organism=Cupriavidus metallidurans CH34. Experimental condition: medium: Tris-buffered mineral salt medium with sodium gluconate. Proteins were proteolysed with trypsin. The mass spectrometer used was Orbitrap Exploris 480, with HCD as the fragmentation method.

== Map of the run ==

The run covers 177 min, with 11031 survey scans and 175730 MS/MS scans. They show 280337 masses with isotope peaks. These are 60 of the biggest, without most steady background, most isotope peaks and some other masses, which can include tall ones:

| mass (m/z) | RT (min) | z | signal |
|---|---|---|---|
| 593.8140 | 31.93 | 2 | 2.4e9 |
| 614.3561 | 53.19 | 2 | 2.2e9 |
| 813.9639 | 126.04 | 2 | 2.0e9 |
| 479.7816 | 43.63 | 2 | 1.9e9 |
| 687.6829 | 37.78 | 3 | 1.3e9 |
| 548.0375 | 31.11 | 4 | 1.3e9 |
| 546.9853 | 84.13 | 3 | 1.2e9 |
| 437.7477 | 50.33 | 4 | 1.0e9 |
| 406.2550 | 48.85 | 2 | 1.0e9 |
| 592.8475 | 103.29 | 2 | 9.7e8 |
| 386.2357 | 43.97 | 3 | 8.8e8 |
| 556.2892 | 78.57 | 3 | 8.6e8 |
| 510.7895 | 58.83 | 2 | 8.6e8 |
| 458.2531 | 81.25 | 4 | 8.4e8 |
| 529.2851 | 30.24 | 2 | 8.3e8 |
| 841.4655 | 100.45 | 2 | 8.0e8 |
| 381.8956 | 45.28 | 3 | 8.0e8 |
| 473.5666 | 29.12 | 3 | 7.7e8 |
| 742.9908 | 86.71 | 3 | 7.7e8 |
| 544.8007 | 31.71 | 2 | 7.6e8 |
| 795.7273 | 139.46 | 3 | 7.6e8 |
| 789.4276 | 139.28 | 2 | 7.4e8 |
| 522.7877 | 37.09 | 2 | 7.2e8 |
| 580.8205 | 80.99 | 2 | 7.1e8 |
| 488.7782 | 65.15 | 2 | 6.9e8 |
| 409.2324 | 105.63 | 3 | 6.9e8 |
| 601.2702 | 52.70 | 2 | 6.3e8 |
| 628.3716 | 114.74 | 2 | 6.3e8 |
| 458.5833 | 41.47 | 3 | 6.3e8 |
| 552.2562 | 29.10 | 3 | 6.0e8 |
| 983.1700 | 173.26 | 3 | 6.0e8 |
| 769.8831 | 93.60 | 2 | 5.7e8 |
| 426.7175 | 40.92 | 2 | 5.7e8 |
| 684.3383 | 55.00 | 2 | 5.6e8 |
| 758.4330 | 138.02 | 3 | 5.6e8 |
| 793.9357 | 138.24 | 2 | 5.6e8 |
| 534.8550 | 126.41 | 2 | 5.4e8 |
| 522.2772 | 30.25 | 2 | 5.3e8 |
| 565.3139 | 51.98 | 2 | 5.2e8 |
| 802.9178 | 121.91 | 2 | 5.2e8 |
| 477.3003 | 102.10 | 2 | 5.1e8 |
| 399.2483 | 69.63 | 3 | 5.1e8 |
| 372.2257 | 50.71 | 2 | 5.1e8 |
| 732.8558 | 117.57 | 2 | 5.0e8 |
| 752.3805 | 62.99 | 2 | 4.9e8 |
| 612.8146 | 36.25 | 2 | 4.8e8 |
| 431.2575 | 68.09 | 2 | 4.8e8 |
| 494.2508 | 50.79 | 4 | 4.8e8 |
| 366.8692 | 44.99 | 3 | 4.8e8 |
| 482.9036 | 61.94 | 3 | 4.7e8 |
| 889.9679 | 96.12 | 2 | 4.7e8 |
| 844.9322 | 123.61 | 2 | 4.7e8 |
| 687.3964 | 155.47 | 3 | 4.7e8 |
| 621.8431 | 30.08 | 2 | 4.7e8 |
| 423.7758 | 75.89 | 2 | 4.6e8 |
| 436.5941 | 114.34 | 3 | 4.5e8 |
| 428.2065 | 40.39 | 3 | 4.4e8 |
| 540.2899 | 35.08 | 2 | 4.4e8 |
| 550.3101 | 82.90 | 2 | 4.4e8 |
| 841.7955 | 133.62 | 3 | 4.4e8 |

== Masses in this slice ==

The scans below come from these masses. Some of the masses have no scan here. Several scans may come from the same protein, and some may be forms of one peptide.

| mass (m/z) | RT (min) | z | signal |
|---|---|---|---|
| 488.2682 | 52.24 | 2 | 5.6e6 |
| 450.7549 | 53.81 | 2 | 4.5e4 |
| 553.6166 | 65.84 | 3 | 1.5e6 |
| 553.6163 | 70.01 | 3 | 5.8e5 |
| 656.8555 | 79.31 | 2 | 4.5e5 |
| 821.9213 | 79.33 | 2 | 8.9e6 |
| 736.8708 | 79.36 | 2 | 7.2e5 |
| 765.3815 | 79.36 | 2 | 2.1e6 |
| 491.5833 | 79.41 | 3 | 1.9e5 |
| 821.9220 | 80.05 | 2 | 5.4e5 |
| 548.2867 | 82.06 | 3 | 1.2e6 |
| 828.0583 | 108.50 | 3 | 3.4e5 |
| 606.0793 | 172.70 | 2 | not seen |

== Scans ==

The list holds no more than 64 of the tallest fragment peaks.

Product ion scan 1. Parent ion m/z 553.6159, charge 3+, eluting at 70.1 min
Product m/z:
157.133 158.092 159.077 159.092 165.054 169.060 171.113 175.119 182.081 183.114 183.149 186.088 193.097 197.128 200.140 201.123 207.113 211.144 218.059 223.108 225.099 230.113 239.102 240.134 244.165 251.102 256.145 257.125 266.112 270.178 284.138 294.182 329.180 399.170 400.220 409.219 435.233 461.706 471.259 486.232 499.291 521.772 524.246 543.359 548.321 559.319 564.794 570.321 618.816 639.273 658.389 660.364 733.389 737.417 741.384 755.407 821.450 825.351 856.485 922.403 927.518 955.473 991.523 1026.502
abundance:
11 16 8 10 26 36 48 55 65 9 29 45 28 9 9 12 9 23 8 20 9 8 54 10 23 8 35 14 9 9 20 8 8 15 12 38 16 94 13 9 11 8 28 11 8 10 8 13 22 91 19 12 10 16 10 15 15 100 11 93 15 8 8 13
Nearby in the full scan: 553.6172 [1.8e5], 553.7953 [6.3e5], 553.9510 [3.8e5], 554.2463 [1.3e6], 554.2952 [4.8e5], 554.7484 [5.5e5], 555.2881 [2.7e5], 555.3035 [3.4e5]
Leading candidate: LGC[+57.0215]LSHAM[+15.9949]LTAEAIR
Chance of being right: 0.90
Alternatives: n/a
Source protein: ATP-dependent dethiobiotin synthetase BioD (bioD, Q1LS74)
Peak assignments:
158.092: y1-17
171.113: b2
175.119: y1
471.259: y4-17
559.319: y5
564.794: y10^2+
660.364: y6
856.485: y8-64
927.518: y9-64
991.523: y9
Probable co-eluting peptide: ANPWDDFSR/2 at m/z 554.25, with b2 186.088, y3 409.219, y4 524.246, y5 639.273, y6 825.351, y7 922.403

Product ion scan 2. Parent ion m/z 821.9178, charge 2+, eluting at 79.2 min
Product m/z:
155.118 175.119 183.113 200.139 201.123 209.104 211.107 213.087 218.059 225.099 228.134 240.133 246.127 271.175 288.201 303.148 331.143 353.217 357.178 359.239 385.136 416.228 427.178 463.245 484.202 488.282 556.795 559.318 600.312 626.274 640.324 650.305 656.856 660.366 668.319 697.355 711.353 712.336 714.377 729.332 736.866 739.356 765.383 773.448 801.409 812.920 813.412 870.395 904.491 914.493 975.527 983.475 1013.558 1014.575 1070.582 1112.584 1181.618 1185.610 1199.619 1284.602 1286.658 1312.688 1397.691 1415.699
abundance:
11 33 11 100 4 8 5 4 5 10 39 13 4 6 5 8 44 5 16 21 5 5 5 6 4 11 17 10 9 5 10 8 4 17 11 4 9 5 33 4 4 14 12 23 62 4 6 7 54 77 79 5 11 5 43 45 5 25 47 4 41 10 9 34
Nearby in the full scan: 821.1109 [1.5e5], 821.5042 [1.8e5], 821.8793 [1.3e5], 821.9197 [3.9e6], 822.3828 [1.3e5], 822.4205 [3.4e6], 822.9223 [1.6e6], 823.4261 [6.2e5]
Against scan 1, the neutral mass is about 16.00 Da lighter. Shared peaks include scan 1's y1, y5 and y6. Shifted by that mass, divided by the ion's charge: that scan's y9 to 975.527, y10^2+ to 556.795.
Leading candidate: LGC[+57.0215]LSHAMLTAEAIR
Chance of being right: 0.90
Alternatives: n/a
Source protein: ATP-dependent dethiobiotin synthetase BioD (bioD, Q1LS74)
Peak assignments:
175.119: y1
183.113: internal LS-18
201.123: internal LS
209.104: internal HA
218.059: internal GC[+57.0215]
225.099: internal SH
271.175: y2-17
288.201: y2
303.148: a3
331.143: b3
359.239: y3
427.178: internal SHAM
488.282: y4
556.795: y10^2+
559.318: y5
600.312: y11^2+
640.324: a6
650.305: b6-18
656.856: y12^2+
660.366: y6
668.319: b6
736.866: y13^2+
739.356: b7
765.383: y14^2+
773.448: y7
812.920: p-18^2+
813.412: p-17^2+
870.395: b8
904.491: y8
975.527: y9
983.475: b9
1112.584: y10
1181.618: y11-18
1199.619: y11
1284.602: b12
1312.688: y12

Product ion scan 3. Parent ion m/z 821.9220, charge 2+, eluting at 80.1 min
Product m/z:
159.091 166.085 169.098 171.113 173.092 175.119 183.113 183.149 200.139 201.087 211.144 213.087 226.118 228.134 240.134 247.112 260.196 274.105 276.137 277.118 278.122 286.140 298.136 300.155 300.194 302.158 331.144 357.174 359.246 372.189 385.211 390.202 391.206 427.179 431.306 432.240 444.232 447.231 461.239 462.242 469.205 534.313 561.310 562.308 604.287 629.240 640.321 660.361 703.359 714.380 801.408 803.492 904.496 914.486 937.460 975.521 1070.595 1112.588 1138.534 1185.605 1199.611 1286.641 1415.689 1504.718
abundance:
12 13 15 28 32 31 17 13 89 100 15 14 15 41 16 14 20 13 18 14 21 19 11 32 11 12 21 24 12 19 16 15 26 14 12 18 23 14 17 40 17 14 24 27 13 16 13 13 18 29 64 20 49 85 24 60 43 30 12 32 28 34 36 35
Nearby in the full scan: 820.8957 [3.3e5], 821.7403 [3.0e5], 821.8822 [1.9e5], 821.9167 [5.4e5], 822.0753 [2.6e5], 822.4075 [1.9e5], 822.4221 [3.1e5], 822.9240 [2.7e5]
Same precursor as scan 2. Shared peaks include scan 2's b3, y1, y3, y6, y8, y9, y10 and y11.
Leading candidate: LGC[+57.0215]LSHAMLTAEAIR
Chance of being right: 0.99
Alternatives: n/a
Source protein: ATP-dependent dethiobiotin synthetase BioD (bioD, Q1LS74)
Peak assignments:
171.113: b2
175.119: y1
331.144: b3
359.246: y3
444.232: b4
660.361: y6
904.496: y8
975.521: y9
1112.588: y10
1199.611: y11

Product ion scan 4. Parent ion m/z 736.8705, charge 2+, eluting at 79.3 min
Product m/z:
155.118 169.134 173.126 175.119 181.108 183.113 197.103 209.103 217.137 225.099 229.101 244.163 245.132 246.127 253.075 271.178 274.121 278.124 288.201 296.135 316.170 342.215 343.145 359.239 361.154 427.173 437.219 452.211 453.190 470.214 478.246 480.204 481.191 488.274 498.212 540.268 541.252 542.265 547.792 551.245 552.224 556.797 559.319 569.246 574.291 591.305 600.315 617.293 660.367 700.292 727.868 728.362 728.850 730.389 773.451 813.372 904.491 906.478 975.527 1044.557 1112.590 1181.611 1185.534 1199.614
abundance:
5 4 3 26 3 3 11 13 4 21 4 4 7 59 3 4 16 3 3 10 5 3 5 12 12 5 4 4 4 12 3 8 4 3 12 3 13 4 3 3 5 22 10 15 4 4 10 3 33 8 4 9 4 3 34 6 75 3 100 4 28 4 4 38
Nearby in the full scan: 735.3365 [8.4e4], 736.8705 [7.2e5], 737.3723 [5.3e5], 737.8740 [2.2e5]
Compared with scan 2, the neutral mass is about 170.09 Da lighter. The peaks in common include scan 2's y6, y7, y8, y9, y10, y10^2+, y11 and y11^2+. Moved by the same mass: that scan's b6 to 498.212 (b4 here), b8 to 700.292 (b6 here), b9 to 813.372 (b7 here).
Leading candidate: C[+57.0215]LSHAMLTAEAIR
Chance of being right: 0.99
Alternatives: n/a
Source protein: ATP-dependent dethiobiotin synthetase BioD (bioD, Q1LS74)
Peak assignments:
175.119: y1
181.108: internal HA-28
197.103: internal SH-28
209.103: internal HA
217.137: internal ML-28
225.099: internal SH
245.132: internal ML
246.127: a2
271.178: y2-17
274.121: b2
278.124: internal SHA-18
288.201: y2
296.135: internal SHA
316.170: internal AML
342.215: y3-17
343.145: b3-18
359.239: y3
361.154: b3
427.173: internal SHAM
470.214: a4
480.204: b4-18
498.212: b4
541.252: a5
547.792: y10-18^2+
551.245: b5-18
556.797: y10^2+
559.319: y5
569.246: b5
591.305: y11-18^2+
600.315: y11^2+
660.367: y6
700.292: b6
727.868: p-18^2+
728.362: p-17^2+
773.451: y7
813.372: b7
904.491: y8
975.527: y9
1112.590: y10
1181.611: y11-18
1185.534: b11
1199.614: y11

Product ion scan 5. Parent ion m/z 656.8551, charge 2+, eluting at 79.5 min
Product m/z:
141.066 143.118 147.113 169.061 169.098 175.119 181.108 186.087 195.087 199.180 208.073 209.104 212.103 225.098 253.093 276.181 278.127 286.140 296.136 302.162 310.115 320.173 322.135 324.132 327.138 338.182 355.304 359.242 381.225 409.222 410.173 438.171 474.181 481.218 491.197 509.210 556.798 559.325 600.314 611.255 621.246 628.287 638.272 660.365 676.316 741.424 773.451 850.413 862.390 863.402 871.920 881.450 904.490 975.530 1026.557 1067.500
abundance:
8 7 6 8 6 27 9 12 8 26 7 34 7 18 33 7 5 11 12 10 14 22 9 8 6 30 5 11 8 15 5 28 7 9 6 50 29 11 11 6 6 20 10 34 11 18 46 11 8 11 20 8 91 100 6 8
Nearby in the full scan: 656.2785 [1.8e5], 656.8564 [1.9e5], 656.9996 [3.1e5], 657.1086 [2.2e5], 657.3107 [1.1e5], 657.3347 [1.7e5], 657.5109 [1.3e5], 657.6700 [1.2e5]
Relative to scan 4, the neutral mass is about 160.03 Da lighter. Shared peaks include that scan's y3, y5, y6, y7, y8, y9, y10^2+ and y11^2+. Shifted by that mass: scan 4's b4 to 338.182 (b3 here), b5 to 409.222 (b4 here).
Leading candidate: LSHAMLTAEAIR
Chance of being right: 0.99
Alternatives: n/a
Source protein: ATP-dependent dethiobiotin synthetase BioD (bioD, Q1LS74)
Peak assignments:
175.119: y1
181.108: internal HA-28
209.104: internal HA
225.098: internal SH
278.127: internal SHA-18
296.136: internal SHA
320.173: b3-18
338.182: b3
359.242: y3
381.225: a4
409.222: b4
556.798: y10^2+
559.325: y5
600.314: y11^2+
660.365: y6
773.451: y7
904.490: y8
975.530: y9

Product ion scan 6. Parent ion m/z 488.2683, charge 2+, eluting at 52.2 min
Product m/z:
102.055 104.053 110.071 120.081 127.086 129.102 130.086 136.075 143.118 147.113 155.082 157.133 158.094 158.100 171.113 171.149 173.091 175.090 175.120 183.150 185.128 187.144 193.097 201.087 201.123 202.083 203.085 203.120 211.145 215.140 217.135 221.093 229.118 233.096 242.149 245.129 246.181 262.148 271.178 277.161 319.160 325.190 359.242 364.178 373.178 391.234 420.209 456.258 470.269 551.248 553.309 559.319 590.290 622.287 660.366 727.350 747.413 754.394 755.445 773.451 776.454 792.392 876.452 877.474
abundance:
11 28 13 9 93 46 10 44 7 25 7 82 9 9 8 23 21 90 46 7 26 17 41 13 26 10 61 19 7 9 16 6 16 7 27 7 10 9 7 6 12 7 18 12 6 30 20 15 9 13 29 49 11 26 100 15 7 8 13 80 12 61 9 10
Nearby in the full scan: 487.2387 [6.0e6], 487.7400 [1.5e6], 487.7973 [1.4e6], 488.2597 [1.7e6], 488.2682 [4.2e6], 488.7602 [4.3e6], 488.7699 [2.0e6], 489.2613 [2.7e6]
Against scan 5, the neutral mass is about 337.17 Da lighter. The peaks in common include that scan's y1, y3, y5, y6 and y7.
Leading candidate: AMLTAEAIR
Chance of being right: 0.99
Alternatives: n/a
Source protein: ATP-dependent dethiobiotin synthetase BioD (bioD, Q1LS74)
Peak assignments:
102.055: Imm-E
104.053: Imm-M
158.094: y1-17
175.090: a2
175.120: y1
203.085: b2
271.178: y2-17
359.242: y3
470.269: y4-18
559.319: y5
660.366: y6
755.445: y7-18
773.451: y7

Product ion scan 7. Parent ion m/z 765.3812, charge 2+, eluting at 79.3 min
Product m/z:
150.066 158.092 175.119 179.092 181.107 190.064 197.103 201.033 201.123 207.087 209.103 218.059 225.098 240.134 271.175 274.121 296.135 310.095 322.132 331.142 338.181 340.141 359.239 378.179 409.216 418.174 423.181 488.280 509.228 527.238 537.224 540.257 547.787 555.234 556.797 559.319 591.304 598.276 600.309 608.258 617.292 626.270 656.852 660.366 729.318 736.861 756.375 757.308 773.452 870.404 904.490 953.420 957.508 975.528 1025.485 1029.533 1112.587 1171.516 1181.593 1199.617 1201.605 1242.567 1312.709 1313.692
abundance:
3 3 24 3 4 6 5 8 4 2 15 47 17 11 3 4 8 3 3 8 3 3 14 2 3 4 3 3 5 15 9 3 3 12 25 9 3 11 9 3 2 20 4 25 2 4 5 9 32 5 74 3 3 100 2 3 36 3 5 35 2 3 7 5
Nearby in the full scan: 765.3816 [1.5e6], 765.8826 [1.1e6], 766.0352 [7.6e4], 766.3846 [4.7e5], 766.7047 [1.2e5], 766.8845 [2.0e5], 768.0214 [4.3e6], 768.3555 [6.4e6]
Against scan 4, this peptide measures about 57.02 Da heavier. The two peak together, so the shorter may have broken off the longer in the ion source. Recurring here: scan 4's y6, y7, y8, y9, y10, y10^2+, y11 and y11^2+. Shifted by that mass: that scan's b2 to 331.142 (b3 here), b3 to 418.174 (b4 here), b4 to 555.234 (b5 here), b5 to 626.270 (b6 here), b6 to 757.308 (b7 here).
Leading candidate: GC[+57.0215]LSHAMLTAEAIR
Chance of being right: 0.99
Alternatives: n/a
Source protein: ATP-dependent dethiobiotin synthetase BioD (bioD, Q1LS74)
Peak assignments:
158.092: y1-17
175.119: y1
181.107: internal HA-28
190.064: a2
197.103: internal SH-28
201.123: internal LS
207.087: internal SH-18
209.103: internal HA
218.059: b2
225.098: internal SH
271.175: y2-17
274.121: internal C[+57.0215]L
296.135: internal SHA
331.142: b3
338.181: internal LSH
340.141: internal HAM
359.239: y3
409.216: internal LSHA
418.174: b4
488.280: y4
527.238: a5
537.224: b5-18
547.787: y10-18^2+
555.234: b5
556.797: y10^2+
559.319: y5
591.304: y11-18^2+
598.276: a6
600.309: y11^2+
608.258: b6-18
626.270: b6
656.852: y12^2+
660.366: y6
729.318: a7
756.375: p-18^2+
757.308: b7
773.452: y7
904.490: y8
957.508: y9-18
975.528: y9
1112.587: y10
1171.516: b11
1199.617: y11
1242.567: b12
1312.709: y12

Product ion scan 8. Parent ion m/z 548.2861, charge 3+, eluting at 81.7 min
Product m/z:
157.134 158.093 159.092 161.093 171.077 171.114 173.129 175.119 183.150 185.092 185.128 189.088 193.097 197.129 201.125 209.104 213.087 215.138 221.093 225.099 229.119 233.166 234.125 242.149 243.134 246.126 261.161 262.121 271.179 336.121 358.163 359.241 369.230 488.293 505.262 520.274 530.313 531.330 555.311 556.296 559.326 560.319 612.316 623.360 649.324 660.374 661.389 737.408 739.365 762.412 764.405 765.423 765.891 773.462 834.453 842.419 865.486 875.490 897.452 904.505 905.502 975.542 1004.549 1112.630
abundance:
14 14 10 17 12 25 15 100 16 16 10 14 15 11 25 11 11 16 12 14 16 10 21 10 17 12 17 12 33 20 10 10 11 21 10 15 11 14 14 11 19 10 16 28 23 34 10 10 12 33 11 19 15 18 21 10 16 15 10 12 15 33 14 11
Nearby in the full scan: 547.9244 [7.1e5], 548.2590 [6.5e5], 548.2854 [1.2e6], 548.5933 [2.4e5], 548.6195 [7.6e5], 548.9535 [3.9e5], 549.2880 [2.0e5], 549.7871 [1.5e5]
The same neutral mass as scan 3, in a different charge state, but 2 min later. The peaks in common include that scan's b2, y1, y3, y6, y8 and y9.
Leading candidate: LGC[+57.0215]LSHAMLTAEAIR
Chance of being right: 0.99
Alternatives: n/a
Source protein: ATP-dependent dethiobiotin synthetase BioD (bioD, Q1LS74)
Peak assignments:
158.093: y1-17
171.114: b2
175.119: y1
271.179: y2-17
359.241: y3
488.293: y4
559.326: y5
660.374: y6
739.365: b7
773.462: y7
904.505: y8
975.542: y9

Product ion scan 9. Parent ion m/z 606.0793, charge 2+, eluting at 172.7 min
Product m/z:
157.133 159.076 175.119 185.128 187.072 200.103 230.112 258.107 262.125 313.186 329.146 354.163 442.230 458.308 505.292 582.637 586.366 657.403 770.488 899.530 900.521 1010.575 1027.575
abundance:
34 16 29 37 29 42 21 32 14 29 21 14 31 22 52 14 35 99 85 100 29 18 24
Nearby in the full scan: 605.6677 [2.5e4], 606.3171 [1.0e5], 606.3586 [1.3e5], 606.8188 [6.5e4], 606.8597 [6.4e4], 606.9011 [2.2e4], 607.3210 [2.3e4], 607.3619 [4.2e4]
Leading candidate: no reliable match

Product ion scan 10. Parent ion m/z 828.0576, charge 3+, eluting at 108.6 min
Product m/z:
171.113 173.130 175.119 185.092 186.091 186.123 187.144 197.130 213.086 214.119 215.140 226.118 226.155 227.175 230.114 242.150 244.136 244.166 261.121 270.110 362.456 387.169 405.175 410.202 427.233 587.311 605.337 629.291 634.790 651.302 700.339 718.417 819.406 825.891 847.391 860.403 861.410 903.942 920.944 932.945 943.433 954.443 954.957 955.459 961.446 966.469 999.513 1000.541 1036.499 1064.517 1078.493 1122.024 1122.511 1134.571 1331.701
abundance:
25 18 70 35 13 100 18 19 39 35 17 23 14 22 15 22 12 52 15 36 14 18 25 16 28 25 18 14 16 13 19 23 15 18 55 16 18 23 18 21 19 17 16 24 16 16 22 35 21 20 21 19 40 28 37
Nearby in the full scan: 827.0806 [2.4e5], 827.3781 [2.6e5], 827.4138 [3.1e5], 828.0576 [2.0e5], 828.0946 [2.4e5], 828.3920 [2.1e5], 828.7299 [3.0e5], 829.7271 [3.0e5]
Leading candidate: unassigned

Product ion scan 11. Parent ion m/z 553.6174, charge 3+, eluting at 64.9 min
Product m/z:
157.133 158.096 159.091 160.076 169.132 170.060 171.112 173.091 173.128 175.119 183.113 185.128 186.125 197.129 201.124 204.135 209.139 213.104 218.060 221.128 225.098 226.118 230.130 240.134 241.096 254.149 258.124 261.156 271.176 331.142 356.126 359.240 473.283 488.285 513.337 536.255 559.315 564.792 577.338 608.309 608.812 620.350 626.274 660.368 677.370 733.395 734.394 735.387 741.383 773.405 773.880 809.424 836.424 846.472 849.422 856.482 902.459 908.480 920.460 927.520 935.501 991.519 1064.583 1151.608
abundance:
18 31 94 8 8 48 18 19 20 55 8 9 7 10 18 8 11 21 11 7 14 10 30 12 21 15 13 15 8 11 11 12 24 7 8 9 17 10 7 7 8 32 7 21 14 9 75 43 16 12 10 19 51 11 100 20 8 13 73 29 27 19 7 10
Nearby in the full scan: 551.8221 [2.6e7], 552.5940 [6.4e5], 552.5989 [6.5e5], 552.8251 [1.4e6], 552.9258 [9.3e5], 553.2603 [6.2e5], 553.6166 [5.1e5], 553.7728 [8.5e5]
The same precursor as scan 1, but 5 min earlier. The peaks in common include that scan's b2, y1, y5, y6, y9 and y10^2+.
Leading candidate: LGC[+57.0215]LSHAM[+15.9949]LTAEAIR
Chance of being right: 0.90
Alternatives: n/a
Source protein: ATP-dependent dethiobiotin synthetase BioD (bioD, Q1LS74)
Peak assignments:
171.112: b2
175.119: y1
271.176: y2-17
331.142: b3
359.240: y3
488.285: y4
559.315: y5
564.792: y10^2+
608.309: y11^2+
608.812: y11^2+ 13C
660.368: y6
856.482: y8-64
927.520: y9-64
991.519: y9
1064.583: y10-64
1151.608: y11-64

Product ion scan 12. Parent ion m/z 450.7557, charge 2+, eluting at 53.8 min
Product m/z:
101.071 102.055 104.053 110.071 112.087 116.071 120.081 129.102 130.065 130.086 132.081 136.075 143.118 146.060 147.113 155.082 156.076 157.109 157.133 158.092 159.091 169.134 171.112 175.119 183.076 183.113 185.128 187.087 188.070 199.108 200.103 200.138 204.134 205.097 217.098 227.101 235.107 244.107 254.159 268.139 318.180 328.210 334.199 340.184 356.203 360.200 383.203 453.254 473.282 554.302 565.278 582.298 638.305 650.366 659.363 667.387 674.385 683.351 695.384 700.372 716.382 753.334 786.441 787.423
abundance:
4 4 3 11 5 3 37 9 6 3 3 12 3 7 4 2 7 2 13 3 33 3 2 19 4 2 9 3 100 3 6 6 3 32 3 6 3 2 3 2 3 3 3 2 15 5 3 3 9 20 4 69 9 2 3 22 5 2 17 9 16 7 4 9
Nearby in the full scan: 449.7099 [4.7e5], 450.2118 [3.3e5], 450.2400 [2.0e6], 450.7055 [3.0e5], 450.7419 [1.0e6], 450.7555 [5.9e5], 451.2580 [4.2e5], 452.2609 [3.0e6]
Leading candidate: LAGWIANR
Chance of being right: 0.95
Alternatives: n/a
Source protein: ATP-dependent dethiobiotin synthetase BioD (bioD, Q1LS74)
Peak assignments:
112.087: Imm-R-17
157.109: y1-18
157.133: a2
158.092: y1-17
159.091: Imm-W
175.119: y1
185.128: b2
360.200: y3
473.282: y4
659.363: y5
716.382: y6
787.423: y7

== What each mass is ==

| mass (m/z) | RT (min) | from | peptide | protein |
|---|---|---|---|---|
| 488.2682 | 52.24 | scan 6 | AMLTAEAIR | bioD |
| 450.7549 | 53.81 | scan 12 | LAGWIANR | bioD |
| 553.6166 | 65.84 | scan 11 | LGC[+57.0215]LSHAM[+15.9949]LTAEAIR | bioD |
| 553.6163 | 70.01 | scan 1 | LGC[+57.0215]LSHAM[+15.9949]LTAEAIR | bioD |
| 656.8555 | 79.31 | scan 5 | LSHAMLTAEAIR | bioD |
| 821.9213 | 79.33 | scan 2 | LGC[+57.0215]LSHAMLTAEAIR | bioD |
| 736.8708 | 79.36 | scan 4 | C[+57.0215]LSHAMLTAEAIR | bioD |
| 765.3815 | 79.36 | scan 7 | GC[+57.0215]LSHAMLTAEAIR | bioD |
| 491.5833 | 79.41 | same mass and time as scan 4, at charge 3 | C[+57.0215]LSHAMLTAEAIR | bioD |
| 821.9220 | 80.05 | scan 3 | LGC[+57.0215]LSHAMLTAEAIR | bioD |
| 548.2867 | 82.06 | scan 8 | LGC[+57.0215]LSHAMLTAEAIR | bioD |
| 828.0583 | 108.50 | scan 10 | unlabelled | - |
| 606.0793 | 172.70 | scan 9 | unlabelled | - |

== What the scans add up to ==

- Scans 1, 2, 3, 4, 5, 6, 7, 8, 11 and 12: 6 peptides of ATP-dependent dethiobiotin synthetase BioD (bioD, Q1LS74). These scans cover residues 161-175 and 181-188 of its 254 residues.